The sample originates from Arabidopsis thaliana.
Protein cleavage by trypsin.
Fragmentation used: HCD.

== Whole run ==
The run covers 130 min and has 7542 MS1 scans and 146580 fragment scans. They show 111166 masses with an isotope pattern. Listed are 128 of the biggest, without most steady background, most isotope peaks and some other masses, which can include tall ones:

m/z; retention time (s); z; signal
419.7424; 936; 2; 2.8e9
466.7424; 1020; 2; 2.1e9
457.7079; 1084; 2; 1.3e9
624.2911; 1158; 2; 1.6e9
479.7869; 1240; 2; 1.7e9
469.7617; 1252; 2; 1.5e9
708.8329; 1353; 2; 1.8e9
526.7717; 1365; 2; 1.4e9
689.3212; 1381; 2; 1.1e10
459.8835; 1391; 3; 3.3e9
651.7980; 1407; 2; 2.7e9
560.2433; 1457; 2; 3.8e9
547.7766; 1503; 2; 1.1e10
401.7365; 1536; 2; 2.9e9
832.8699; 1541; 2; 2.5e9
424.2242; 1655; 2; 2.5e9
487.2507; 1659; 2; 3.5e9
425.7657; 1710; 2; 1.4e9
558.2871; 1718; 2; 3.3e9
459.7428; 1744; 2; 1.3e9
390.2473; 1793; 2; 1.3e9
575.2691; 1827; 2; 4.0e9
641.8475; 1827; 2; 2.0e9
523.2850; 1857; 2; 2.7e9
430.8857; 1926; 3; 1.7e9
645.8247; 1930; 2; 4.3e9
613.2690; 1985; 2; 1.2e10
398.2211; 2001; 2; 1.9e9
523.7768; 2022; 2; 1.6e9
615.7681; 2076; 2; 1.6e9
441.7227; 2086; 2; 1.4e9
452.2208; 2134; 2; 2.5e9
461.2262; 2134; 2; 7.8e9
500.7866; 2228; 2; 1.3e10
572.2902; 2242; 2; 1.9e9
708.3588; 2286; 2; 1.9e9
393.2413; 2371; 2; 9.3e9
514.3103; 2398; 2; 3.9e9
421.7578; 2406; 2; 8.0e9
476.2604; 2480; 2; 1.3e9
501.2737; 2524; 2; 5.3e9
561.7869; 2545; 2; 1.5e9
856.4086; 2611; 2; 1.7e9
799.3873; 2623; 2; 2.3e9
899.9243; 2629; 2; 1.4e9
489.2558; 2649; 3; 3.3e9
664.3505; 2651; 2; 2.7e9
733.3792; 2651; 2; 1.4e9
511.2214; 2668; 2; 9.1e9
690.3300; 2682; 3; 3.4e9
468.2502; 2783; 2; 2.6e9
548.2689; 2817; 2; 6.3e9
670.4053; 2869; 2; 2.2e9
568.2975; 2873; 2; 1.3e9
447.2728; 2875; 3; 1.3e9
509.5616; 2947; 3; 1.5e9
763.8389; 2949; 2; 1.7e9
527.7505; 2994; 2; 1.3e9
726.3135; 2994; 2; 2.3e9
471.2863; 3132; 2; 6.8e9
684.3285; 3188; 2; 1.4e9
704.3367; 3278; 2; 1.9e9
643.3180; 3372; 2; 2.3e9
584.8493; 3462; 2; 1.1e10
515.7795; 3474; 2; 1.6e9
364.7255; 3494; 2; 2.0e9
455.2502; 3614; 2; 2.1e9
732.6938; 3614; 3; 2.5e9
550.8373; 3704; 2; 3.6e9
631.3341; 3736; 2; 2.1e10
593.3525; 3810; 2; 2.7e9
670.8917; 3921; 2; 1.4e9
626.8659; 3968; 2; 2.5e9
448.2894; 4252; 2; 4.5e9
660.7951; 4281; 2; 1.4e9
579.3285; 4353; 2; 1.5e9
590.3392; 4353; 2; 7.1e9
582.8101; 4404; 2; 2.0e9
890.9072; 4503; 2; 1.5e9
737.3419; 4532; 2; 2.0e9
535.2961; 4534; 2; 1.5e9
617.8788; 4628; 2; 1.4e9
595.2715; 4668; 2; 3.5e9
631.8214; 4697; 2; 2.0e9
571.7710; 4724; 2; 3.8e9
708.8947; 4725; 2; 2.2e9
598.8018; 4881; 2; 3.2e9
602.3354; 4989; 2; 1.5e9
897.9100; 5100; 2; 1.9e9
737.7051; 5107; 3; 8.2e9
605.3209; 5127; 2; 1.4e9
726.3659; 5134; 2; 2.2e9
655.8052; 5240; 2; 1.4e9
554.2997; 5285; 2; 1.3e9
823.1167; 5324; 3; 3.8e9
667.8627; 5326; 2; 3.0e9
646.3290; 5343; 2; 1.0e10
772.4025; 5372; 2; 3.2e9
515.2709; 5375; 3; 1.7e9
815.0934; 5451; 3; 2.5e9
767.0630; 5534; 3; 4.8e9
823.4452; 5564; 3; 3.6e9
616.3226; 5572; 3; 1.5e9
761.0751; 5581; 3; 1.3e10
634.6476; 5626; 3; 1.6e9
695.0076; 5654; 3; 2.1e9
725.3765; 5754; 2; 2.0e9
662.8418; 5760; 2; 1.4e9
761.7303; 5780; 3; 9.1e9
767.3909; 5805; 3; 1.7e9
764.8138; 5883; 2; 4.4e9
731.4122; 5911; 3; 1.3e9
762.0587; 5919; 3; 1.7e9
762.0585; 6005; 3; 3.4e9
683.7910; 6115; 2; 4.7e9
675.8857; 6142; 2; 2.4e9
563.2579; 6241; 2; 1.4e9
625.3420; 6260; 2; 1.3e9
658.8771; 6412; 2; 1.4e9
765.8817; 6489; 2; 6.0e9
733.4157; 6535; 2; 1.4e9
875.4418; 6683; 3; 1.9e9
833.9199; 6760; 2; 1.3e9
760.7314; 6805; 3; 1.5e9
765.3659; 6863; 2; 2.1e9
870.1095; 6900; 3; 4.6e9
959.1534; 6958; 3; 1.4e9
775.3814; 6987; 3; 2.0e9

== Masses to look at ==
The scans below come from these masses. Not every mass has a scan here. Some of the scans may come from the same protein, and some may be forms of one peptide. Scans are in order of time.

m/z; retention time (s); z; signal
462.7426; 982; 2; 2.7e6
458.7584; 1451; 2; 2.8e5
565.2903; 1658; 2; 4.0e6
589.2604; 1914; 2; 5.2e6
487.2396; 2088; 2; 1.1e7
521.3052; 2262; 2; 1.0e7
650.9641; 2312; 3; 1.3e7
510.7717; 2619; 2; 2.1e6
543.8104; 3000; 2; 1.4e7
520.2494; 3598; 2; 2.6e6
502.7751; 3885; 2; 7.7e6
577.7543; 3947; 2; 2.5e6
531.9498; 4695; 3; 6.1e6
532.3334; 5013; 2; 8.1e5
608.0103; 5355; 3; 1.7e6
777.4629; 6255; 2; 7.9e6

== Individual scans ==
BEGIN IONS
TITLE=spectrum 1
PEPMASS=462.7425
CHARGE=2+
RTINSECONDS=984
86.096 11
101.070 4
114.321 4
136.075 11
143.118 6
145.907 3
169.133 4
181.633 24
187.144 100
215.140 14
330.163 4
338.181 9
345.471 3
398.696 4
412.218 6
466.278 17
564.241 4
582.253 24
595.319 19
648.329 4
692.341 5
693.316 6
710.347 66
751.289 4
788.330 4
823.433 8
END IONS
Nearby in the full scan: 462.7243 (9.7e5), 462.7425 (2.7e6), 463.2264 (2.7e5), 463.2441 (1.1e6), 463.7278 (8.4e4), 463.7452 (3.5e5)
Annotation: y3 +YRK (466.28), y4 +E (595.32), y5 +D (710.35), y6 +L (823.43), y6^2 (412.22), b2 +TL (215.14), b3 +D (330.16), y5-H2O (692.34), y5-NH3 (693.32), a2 (187.14), int DEYR (564.24), imm(L/I) (86.10), imm(Y) (136.08)
Proposed peptide: TLDEYRK
P(correct): 0.50
Other candidates: TIDEYRK [0.50]
The I/L forms fit the peaks equally well.

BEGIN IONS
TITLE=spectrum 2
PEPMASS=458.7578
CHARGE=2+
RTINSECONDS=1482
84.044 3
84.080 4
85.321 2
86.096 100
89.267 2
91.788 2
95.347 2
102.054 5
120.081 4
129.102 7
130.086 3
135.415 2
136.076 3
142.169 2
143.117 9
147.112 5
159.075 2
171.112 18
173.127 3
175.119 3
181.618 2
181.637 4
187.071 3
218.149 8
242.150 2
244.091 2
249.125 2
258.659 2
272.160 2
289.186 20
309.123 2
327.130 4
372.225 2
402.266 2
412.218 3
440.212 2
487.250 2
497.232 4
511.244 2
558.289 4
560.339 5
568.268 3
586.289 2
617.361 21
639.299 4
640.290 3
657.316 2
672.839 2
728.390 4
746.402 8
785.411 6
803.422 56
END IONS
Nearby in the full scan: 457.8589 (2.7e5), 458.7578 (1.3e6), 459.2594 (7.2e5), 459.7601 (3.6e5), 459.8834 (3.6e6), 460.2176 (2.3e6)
Annotation: y1 +K (147.11), y2 +A (218.15), y3 +A (289.19), y4 +I (402.27), y6 +TG (560.34), y7 +G (617.36), y8 +E (746.40), y9 +G (803.42), b2 +IG (171.11), y1-H2O (129.10), y1-NH3 (130.09), y8-H2O (728.39), y9-H2O (785.41), b5-H2O (440.21), b6-H2O (497.23), a2 (143.12), a3 (272.16), int GT (159.08), int GE (187.07), int GIA (242.15), int GEG (244.09), imm(E-H2O) (84.04), imm(K-NH3) (84.08), imm(L/I) (86.10), imm(E) (102.05)
Proposed peptide: IGEGTGIAAK
P(correct): 0.99

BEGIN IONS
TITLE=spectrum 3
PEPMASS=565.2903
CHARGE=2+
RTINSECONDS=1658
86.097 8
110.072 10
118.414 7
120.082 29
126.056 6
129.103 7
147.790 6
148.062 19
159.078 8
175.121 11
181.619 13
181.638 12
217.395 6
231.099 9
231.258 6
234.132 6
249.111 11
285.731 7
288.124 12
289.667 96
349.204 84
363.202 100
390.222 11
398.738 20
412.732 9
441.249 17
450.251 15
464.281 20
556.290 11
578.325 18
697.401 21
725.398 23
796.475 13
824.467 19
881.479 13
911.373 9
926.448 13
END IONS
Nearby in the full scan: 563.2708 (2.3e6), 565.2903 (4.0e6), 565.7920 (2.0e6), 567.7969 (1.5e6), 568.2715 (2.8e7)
Annotation: y1 +E (148.06), y2 +T (249.11), b4 (464.28), b5 +N (578.33), b5^2 (289.67), b6 +F (725.40), b6^2 (363.20), b7 +V (824.47), b7^2 (412.73), b8 +G (881.48), b8^2 (441.25), y2-H2O (231.10), y3-H2O (288.12), a6 (697.40), a7 (796.48), parent-H2O^2 (556.29), int GT (159.08), imm(L/I) (86.10), imm(H) (110.07), imm(F) (120.08)
Proposed peptide: RLGHNFVGTE
P(correct): 0.99

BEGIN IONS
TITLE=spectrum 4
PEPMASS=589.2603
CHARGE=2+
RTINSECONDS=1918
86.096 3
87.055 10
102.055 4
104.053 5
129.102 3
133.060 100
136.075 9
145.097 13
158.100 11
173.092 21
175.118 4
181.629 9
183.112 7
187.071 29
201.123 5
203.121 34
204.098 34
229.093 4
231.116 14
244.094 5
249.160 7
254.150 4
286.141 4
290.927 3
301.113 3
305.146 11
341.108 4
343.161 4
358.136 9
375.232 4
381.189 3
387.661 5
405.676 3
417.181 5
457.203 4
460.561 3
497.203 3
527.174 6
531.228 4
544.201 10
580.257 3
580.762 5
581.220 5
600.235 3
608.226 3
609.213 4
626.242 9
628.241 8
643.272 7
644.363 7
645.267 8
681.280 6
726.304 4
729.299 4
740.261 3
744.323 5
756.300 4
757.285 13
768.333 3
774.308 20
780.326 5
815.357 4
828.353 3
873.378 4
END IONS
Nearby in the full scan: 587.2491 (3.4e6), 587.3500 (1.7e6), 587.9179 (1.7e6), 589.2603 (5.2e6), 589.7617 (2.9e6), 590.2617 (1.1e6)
Annotation: y1 +N (133.06), y2 +A (204.10), y3 +T (305.15), b2 +MV (231.12), b4 +GE (417.18), b5 +N (531.23), b6 +N (645.27), b7 +E (774.31), b8 +V (873.38), y2-NH3 (187.07), y7-NH3 (744.32), b6-NH3 (628.24), b7-H2O (756.30), b7-NH3 (757.29), a2 (203.12), parent-H2O^2 (580.26), int TA-CO (145.10), int TA (173.09), int VT-H2O (183.11), int VT (201.12), int NN (229.09), int EN (244.09), int VGE (286.14), int GEN (301.11), int NEV (343.16), int ENN (358.14), int NNEV (457.20), imm(N) (87.06), imm(E) (102.06), imm(M) (104.05)
Proposed peptide: MVGENNEVTAN
P(correct): 0.99

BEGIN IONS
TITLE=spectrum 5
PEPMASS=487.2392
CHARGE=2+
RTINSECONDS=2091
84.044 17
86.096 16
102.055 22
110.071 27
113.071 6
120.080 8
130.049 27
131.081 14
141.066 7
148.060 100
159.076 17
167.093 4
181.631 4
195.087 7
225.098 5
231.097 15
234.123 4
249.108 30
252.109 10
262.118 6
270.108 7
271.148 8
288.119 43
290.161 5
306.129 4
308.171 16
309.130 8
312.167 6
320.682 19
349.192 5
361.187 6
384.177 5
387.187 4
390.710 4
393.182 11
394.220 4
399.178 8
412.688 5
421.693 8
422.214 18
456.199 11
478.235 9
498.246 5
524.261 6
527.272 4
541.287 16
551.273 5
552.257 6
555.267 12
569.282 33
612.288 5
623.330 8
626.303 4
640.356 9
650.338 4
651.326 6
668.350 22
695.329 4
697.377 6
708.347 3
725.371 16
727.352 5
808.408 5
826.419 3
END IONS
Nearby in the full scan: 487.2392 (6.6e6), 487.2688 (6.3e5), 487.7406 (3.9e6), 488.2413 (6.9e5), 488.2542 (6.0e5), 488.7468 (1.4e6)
Relative to scan 3, the neutral mass is about 156.10 Da lighter. Recurring here: that scan's y1 and y2. Shifted by that mass: that scan's b4 to 308.17 (b3 here), b5 to 422.21 (b4 here), b6 to 569.28 (b5 here), b7 to 668.35 (b6 here), b8 to 725.37 (b7 here).
Annotation: y1 +E (148.06), y2 +T (249.11), y3 +G (306.13), b3 +LGH (308.17), b4 +N (422.21), b5 +F (569.28), b6 +V (668.35), b7 +G (725.37), b8 +T (826.42), y1-H2O (130.05), y2-H2O (231.10), y3-H2O (288.12), y4-H2O (387.19), y7-H2O^2 (393.18), y8-H2O^2 (421.69), b3-H2O (290.16), b5-H2O (551.27), b6-H2O (650.34), b6-NH3 (651.33), b7-NH3 (708.35), b8-H2O (808.41), a4 (394.22), a5 (541.29), a6 (640.36), a7 (697.38), parent-H2O^2 (478.24), int GT-CO (131.08), int GT-H2O (141.07), int GT (159.08), int GH-CO (167.09), int GH (195.09), int NF-CO (234.12), int HN (252.11), int NF (262.12), int GHN (309.13), int NFV (361.19), int HNF (399.18), int GHNF (456.20), int HNFV (498.25), imm(E-H2O) (84.04), imm(L/I) (86.10), imm(E) (102.06), imm(H) (110.07), imm(F) (120.08)
Proposed peptide: LGHNFVGTE
P(correct): 0.99

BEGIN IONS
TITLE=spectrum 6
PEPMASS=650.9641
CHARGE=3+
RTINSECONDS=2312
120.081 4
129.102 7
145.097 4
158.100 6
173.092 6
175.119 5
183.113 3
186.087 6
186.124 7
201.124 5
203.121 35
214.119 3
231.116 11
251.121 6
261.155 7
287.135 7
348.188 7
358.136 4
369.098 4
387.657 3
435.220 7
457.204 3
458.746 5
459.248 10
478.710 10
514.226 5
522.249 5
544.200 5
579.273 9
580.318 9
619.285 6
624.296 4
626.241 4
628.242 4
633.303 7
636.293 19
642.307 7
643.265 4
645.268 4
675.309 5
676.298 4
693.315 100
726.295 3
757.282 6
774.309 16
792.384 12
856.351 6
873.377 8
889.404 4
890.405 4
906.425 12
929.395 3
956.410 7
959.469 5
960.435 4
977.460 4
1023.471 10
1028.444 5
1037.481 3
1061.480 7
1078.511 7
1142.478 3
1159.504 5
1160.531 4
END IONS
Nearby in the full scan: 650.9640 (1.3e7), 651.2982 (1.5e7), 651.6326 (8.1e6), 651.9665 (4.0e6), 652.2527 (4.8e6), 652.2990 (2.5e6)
Compared with scan 4, this peptide measures about 773.36 Da heavier. The peaks in common include that scan's b2, b6, b7 and b8. Moved by the same mass: scan 4's y1 to 906.43 (y10 here), y2 to 977.46 (y11 here), y3 to 1078.51 (y12 here).
Annotation: y2 +NK (261.16), y3 +S (348.19), y4 +S (435.22), y5 +S (522.25), y6 +G (579.27), y7 +G (636.29), y8 +G (693.32), y9 +V (792.38), y10 +N (906.43), y11 +A (977.46), y12 +T (1078.51), b2 +MV (231.12), b6 (645.27), b7 +E (774.31), b8 +V (873.38), b11 +TAN (1159.50), y1-H2O (129.10), y8-H2O (675.31), y10-NH3 (889.40), y11-NH3 (960.44), y12-NH3 (1061.48), b6-NH3 (628.24), b7-NH3 (757.28), b8-NH3 (856.35), b9-H2O (956.41), b11-NH3 (1142.48), a2 (203.12), int TA-CO (145.10), int TA (173.09), int VT-H2O (183.11), int AN (186.09), int NV-CO (186.12), int VT (201.12), int NV (214.12), int TAN (287.14), int ENN (358.14), int NNEV (457.20), y10-NH3 isotope (890.41)
Proposed peptide: MVGENNEVTANVGGGSSSNK
P(correct): 0.99

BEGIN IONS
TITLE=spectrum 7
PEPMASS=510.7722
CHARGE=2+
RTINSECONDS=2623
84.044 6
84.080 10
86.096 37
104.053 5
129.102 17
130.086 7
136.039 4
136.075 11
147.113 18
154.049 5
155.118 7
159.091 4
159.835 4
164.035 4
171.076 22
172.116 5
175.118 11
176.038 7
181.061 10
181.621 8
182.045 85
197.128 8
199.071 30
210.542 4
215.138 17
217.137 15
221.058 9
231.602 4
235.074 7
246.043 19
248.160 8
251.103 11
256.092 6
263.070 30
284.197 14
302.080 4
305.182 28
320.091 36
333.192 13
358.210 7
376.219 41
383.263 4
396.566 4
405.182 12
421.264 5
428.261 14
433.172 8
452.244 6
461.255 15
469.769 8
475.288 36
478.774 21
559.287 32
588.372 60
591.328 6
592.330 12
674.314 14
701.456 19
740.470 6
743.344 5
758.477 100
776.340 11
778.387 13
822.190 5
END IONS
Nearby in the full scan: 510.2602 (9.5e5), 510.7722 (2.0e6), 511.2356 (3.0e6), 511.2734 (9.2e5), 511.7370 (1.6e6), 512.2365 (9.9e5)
Annotation: y1 +K (147.11), y2 +T (248.16), y3 +G (305.18), y4 +A (376.22), y5 +V (475.29), y6 +L (588.37), y7 +L (701.46), y8 +G (758.48), b2 +DM(+15.99) (263.07), b3 +G (320.09), b4 +L (433.17), y1-H2O (129.10), y1-NH3 (130.09), y4-H2O (358.21), y8-H2O (740.47), b2-CH4SO (199.07), b3-CH4SO (256.09), b3-H2O (302.08), a2 (235.07), a4 (405.18), parent-CH4SO^2 (478.77), int GLL (284.20), int GLLV (383.26), imm(K-NH3) (84.08), imm(L/I) (86.10), imm(M) (104.05)
Proposed peptide: DM(+15.99)GLLVAGTK
P(correct): 0.99

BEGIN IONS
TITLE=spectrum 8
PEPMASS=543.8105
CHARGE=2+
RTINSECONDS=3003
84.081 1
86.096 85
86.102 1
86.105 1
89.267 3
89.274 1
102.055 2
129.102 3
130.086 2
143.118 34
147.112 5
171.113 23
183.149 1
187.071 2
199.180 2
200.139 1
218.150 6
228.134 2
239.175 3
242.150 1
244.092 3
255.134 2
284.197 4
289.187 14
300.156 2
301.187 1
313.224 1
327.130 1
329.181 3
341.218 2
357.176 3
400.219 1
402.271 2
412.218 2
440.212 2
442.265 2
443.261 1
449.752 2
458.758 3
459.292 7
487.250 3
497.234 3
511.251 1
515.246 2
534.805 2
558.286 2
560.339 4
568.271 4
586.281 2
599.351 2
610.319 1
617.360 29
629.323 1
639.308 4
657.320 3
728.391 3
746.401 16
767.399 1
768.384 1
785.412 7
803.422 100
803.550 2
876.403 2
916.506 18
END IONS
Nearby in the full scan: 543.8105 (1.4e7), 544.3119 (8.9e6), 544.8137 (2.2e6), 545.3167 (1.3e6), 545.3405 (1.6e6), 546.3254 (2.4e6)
Against scan 2, the neutral mass is about 170.11 Da heavier. Shared peaks include scan 2's y1, y2, y3, y4, y6, y7, y8 and y9. Shifted by that mass: scan 2's b2 to 341.22 (b4 here).
Annotation: y1 +K (147.11), y2 +A (218.15), y3 +A (289.19), y4 +I (402.27), y5 +G (459.29), y6 +T (560.34), y7 +G (617.36), y8 +E (746.40), y9 +G (803.42), y10 +I (916.51), y10^2 (458.76), b2 +GL (171.11), b3 +I (284.20), b4 +G (341.22), y1-H2O (129.10), y1-NH3 (130.09), y2-H2O (200.14), y5-NH3 (442.27), y7-H2O (599.35), y8-H2O (728.39), y9-H2O (785.41), y10-H2O^2 (449.75), b7-H2O (610.32), a2 (143.12), a4 (313.22), parent-H2O^2 (534.81), int GE (187.07), int GIA (242.15), int GEG (244.09), int IGE (300.16), int GTGI (329.18), int IGEG (357.18), imm(K-NH3) (84.08), imm(L/I) (86.10), imm(E) (102.06)
Proposed peptide: GLIGEGTGIAAK
P(correct): 0.99

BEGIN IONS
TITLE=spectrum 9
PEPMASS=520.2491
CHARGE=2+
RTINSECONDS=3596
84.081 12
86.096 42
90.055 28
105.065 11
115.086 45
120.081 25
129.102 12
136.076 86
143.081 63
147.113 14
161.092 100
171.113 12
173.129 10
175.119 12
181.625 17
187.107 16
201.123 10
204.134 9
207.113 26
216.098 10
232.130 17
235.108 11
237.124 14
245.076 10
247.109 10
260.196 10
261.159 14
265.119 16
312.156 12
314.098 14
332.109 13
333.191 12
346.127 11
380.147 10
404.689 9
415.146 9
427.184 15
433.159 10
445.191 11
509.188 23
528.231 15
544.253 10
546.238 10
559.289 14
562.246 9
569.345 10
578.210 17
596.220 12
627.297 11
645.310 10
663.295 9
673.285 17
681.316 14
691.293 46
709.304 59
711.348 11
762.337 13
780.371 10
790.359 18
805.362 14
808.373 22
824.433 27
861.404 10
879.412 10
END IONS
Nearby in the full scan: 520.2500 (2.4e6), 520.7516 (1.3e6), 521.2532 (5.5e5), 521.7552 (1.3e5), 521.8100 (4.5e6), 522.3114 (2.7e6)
Annotation: y1 +A (90.06), y2 +A (161.09), y3 +A (232.13), b2 +YT (265.12), b3 +D (380.15), b4 +E (509.19), b5 +S (596.22), b6 +L (709.30), b7 +V (808.37), b8 +A (879.41), y2-H2O (143.08), b2-H2O (247.11), b5-H2O (578.21), b6-H2O (691.29), b7-H2O (790.36), b8-H2O (861.40), a2 (237.12), int VA (171.11), int SL-CO (173.13), int SL (201.12), int DE (245.08), int DES-H2O (314.10), int DES (332.11), int TDE (346.13), int TDES (433.16), int DESL (445.19), imm(L/I) (86.10), imm(Y) (136.08)
Proposed peptide: YTDESLVAAA
P(correct): 0.99

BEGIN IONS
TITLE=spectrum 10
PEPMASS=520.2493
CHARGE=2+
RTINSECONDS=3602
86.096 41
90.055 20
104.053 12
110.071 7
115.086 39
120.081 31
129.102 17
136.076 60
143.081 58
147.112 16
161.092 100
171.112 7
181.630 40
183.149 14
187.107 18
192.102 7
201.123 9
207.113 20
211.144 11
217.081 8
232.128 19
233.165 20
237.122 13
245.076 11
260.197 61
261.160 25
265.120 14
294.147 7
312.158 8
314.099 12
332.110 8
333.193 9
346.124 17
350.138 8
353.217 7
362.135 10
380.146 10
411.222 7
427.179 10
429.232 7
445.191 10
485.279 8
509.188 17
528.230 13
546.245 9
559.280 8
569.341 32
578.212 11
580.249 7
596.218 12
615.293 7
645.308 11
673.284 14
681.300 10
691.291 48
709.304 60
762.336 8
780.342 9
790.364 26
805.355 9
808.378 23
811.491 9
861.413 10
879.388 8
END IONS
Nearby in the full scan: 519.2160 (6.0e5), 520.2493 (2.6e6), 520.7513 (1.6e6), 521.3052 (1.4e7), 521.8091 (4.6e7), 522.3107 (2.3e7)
Same precursor as scan 9 and at about the same time. Recurring here: scan 9's b3, b4, b5, b6, b7, y1, y2 and y3.
Annotation: y1 +A (90.06), y2 +A (161.09), y3 +A (232.13), b2 +YT (265.12), b3 +D (380.15), b4 +E (509.19), b5 +S (596.22), b6 +L (709.30), b7 +V (808.38), y2-H2O (143.08), b3-H2O (362.14), b5-H2O (578.21), b6-H2O (691.29), b7-H2O (790.36), b8-H2O (861.41), a2 (237.12), int VA (171.11), int SL (201.12), int TD (217.08), int DE (245.08), int DES-H2O (314.10), int DES (332.11), int TDE (346.12), int ESLV (429.23), int DESL (445.19), imm(L/I) (86.10), imm(Y) (136.08)
Proposed peptide: YTDESLVAAA
P(correct): 0.99

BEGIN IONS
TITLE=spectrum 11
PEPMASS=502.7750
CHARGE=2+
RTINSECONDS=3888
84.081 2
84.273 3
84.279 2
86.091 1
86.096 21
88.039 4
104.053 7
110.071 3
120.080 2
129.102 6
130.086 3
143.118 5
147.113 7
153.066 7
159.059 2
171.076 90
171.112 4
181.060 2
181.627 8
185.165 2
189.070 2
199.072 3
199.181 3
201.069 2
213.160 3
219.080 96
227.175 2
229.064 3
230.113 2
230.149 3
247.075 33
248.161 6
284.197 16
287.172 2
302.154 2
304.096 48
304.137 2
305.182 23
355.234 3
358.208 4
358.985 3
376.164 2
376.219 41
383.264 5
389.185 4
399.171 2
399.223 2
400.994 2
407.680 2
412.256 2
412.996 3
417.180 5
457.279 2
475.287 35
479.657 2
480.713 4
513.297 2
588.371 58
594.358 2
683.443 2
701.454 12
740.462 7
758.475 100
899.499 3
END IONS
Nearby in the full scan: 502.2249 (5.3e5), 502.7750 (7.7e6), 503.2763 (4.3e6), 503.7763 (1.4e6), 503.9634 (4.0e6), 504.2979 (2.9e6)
Relative to scan 7, the neutral mass is about 15.99 Da lighter. The peaks in common include scan 7's y1, y2, y3, y4, y5, y6, y7 and y8. Moved by the same mass: scan 7's b2 to 247.08, b3 to 304.10, b4 to 417.18.
Annotation: y1 +K (147.11), y2 +T (248.16), y3 +G (305.18), y4 +A (376.22), y5 +V (475.29), y6 +L (588.37), y7 +L (701.45), y8 +G (758.48), b2 +DM (247.08), b3 +G (304.10), b4 +L (417.18), y1-H2O (129.10), y1-NH3 (130.09), y2-H2O (230.15), y3-H2O (287.17), y4-H2O (358.21), y5-H2O (457.28), y7-H2O (683.44), y8-H2O (740.46), b2-H2O (229.06), b4-H2O (399.17), a1 (88.04), a2 (219.08), a4 (389.19), int GL-CO (143.12), int GL (171.11), int LV-CO (185.17), int MG (189.07), int LL-CO (199.18), int LV (213.16), int LL (227.18), int AGT (230.11), int GLL (284.20), int MGL (302.15), int GLLV (383.26), imm(K-NH3) (84.08), imm(L/I) (86.10), imm(M) (104.05)
Proposed peptide: DMGLLVAGTK
P(correct): 0.99

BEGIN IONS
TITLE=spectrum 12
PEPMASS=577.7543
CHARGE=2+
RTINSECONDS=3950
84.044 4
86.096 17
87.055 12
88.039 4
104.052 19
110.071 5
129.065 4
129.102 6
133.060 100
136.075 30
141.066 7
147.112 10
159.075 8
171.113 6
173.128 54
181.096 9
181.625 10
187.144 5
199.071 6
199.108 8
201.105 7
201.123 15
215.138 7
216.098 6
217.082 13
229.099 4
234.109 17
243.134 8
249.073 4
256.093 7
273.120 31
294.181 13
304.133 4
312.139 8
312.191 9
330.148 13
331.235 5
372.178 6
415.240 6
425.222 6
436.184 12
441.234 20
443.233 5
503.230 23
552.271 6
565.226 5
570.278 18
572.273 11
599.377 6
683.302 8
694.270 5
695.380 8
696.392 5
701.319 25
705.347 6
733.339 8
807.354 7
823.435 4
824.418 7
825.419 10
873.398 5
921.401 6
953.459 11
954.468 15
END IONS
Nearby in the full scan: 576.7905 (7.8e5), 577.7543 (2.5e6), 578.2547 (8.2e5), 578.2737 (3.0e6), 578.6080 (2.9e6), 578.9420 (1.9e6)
Annotation: y1 +N (133.06), y2 +T (234.11), b2 +MP (229.10), b3 +T (330.15), b4 +L (443.23), b5 +E (572.27), b6 +E (701.32), b8 +YG (921.40), y2-H2O (216.10), y2-NH3 (217.08), y3-H2O (273.12), y4-H2O (436.18), y5-H2O (565.23), y6-H2O (694.27), y7-H2O (807.35), b3-H2O (312.14), b4-H2O (425.22), b6-H2O (683.30), a2 (201.11), a4 (415.24), int GT-H2O (141.07), int GT (159.08), int PT-CO (171.11), int PT-H2O (181.10), int TL-CO (187.14), int PT (199.11), int TL (215.14), int LE (243.13), int PTL-H2O (294.18), int PTL (312.19), int LEE (372.18), int PTLE (441.23), int PTLEE (570.28), int PTLEEY (733.34), imm(E-H2O) (84.04), imm(L/I) (86.10), imm(N) (87.06), imm(M) (104.05), imm(Y) (136.08)
Proposed peptide: MPTLEEYGTN
P(correct): 0.99

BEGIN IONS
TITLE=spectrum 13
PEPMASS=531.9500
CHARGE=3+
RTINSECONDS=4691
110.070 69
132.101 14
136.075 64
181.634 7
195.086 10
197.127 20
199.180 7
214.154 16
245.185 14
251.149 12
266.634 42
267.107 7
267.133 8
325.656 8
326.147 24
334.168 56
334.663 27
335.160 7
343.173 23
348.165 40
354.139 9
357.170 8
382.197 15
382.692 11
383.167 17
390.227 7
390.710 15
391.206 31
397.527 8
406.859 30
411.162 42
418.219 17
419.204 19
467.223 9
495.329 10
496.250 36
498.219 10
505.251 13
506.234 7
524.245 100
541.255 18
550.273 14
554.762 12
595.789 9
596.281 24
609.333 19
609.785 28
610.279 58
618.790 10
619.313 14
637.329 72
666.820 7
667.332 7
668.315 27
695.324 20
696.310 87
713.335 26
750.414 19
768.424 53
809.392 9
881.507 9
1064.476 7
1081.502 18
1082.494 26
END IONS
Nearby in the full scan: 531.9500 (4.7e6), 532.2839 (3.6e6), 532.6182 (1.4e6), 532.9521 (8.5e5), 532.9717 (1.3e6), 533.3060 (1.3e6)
Annotation: y1 +L (132.10), y2 +L (245.19), y4 +HL (495.33), y7 +GSE (768.42), y8 +I (881.51), b5 (550.27), b6 +Y (713.34), b6^2 (357.17), b11^2 (618.79), y7-H2O (750.41), b4-H2O (418.22), b4-NH3 (419.20), b5-H2O^2 (266.63), b6-H2O (695.32), b6-NH3 (696.31), b6-H2O^2 (348.17), b7-NH3 (809.39), b10-H2O (1081.50), b10-NH3 (1082.49), b10-H2O^2 (541.26), b11-H2O^2 (609.79), b11-NH3^2 (610.28), b12-NH3^2 (666.82), a2 (214.15), int GH (195.09), int HL (251.15), int EH (267.11), int SEH (354.14), int GSEH (411.16), int SEHL (467.22), imm(H) (110.07), imm(Y) (136.08)
Proposed peptide: QLGHNYIGSEHLLL
P(correct): 0.99

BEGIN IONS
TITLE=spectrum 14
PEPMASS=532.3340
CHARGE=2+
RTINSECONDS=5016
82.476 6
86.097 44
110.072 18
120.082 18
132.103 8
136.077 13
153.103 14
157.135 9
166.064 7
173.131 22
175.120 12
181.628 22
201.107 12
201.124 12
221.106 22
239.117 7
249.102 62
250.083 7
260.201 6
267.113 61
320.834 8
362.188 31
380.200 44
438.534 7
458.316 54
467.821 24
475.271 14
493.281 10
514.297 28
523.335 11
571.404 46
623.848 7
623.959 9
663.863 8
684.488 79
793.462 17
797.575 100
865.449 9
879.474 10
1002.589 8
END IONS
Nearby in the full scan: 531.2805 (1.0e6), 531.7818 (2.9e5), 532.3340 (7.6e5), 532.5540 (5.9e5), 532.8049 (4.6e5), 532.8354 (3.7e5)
Annotation: y1 +R (175.12), y4 +GLL (458.32), y5 +L (571.40), y6 +L (684.49), y7 +L (797.58), y8^2 +H (467.82), b2 +EH (267.11), b3 +L (380.20), b4 +L (493.28), b2-H2O (249.10), b3-H2O (362.19), b4-H2O (475.27), a2 (239.12), parent-H2O^2 (523.34), imm(L/I) (86.10), imm(H) (110.07)
Proposed peptide: EHLLLGLLR
P(correct): 0.99

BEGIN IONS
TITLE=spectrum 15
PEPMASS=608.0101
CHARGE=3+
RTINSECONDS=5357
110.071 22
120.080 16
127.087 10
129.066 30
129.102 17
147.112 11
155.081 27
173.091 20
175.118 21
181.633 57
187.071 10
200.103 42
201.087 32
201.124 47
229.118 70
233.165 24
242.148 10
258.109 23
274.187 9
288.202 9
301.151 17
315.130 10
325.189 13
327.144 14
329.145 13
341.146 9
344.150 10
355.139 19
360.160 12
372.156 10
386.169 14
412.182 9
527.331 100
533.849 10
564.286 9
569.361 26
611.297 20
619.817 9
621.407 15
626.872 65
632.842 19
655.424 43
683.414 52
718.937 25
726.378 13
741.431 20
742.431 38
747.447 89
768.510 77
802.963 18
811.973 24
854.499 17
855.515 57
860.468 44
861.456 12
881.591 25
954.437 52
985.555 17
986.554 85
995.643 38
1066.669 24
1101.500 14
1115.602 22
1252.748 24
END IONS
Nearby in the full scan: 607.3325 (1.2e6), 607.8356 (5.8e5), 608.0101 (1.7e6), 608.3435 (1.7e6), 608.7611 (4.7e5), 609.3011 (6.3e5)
Annotation: y1 +R (175.12), y5 (527.33), y6 +K (655.42), y7 +L (768.51), y8 +I (881.59), y9 +N (995.64), y10 +A (1066.67), y10^2 (533.85), y11^2 +A (569.36), y12 +D (1252.75), y12^2 (626.87), y13^2 +I (683.41), y14^2 +A (718.94), y15^2 +G (747.45), y16^2 +E (811.97), b2 +GA (129.07), b3 +A (200.10), b4 +E (329.15), b5 +G (386.17), y16-H2O^2 (802.96), a4 (301.15), int AE-CO (173.09), int EG (187.07), int AE (201.09), int ID-CO (201.12), int ID (229.12), int GAI (242.15), int AEG (258.11)
Proposed peptide: GAAEGAIDAANILKPALAR
P(correct): 0.99

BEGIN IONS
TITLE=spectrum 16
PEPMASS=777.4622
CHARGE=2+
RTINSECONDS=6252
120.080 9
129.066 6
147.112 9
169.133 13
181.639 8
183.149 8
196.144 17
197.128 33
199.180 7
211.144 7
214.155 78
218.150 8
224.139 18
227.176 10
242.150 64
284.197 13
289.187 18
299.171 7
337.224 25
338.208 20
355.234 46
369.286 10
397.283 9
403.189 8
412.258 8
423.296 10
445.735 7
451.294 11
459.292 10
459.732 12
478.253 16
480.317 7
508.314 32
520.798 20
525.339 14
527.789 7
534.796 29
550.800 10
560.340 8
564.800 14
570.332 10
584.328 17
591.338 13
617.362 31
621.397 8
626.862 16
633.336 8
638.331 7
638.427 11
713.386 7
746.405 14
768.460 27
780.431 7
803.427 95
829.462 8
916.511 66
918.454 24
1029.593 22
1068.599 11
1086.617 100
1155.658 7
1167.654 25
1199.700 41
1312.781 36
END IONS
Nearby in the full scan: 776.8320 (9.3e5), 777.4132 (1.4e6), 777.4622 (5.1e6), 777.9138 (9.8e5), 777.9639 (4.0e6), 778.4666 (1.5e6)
Compared with scan 8, this peptide measures about 467.30 Da heavier. Recurring here: scan 8's y2, y3, y5, y6, y7, y8, y9 and y10. Shifted by that mass: scan 8's b2 to 638.43 (b6 here).
Annotation: y1 +K (147.11), y2 +A (218.15), y3 +A (289.19), y5 +GI (459.29), y6 +T (560.34), y7 +G (617.36), y8 +E (746.41), y9 +G (803.43), y10 +I (916.51), y11 +L (1029.59), y12 +G (1086.62), y13 +L (1199.70), y14 +L (1312.78), b2 +QI (242.15), b3 +L (355.23), b5 +LG (525.34), b6 +L (638.43), y12-H2O (1068.60), b2-H2O (224.14), b3-H2O (337.22), b3-NH3 (338.21), b4-NH3 (451.29), b5-NH3 (508.31), b6-NH3 (621.40), a2 (214.16), parent-H2O^2 (768.46), int IL-CO (199.18), int IL (227.18), int LLG (284.20), int ILLG (397.28)
Proposed peptide: QILLGLIGEGTGIAAK
P(correct): 0.99

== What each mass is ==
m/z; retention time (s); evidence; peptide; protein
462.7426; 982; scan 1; TLDEYRK (I or L uncertain); CLPC1 (or a close relative)
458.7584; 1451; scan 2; IGEGTGIAAK; CLPC1 (or a close relative)
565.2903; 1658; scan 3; RLGHNFVGTE; CLPC1 (or a close relative)
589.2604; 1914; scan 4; MVGENNEVTAN; CLPC1
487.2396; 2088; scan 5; LGHNFVGTE; CLPC1 (or a close relative)
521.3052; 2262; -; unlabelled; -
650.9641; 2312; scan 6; MVGENNEVTANVGGGSSSNK; CLPC1
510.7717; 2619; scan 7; DM(+15.99)GLLVAGTK; CLPC1 (or a close relative)
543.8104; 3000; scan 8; GLIGEGTGIAAK; CLPC1 (or a close relative)
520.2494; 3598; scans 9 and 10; YTDESLVAAA; CLPC1
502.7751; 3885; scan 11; DMGLLVAGTK; CLPC1 (or a close relative)
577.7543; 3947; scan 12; MPTLEEYGTN; CLPC1 (or a close relative)
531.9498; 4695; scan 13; QLGHNYIGSEHLLL; CLPC1 (or a close relative)
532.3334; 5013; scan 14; EHLLLGLLR; CLPC1 (or a close relative)
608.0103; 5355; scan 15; GAAEGAIDAANILKPALAR; CLPC1 (or a close relative)
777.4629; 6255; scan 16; QILLGLIGEGTGIAAK; CLPC1 (or a close relative)

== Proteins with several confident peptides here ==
- Scans 1, 2, 3, 4, 5, 6, 7, 8, 9, 10, 11, 12, 13, 14, 15 and 16: 14 peptides of Chaperone protein ClpC1, chloroplastic (CLPC1, Q9FI56). These scans cover residues 115-140, 190-207, 234-263, 337-346, 382-400, 410-416 and 460-469 of its 929 residues. 11 of the peptides could also come from a close relative.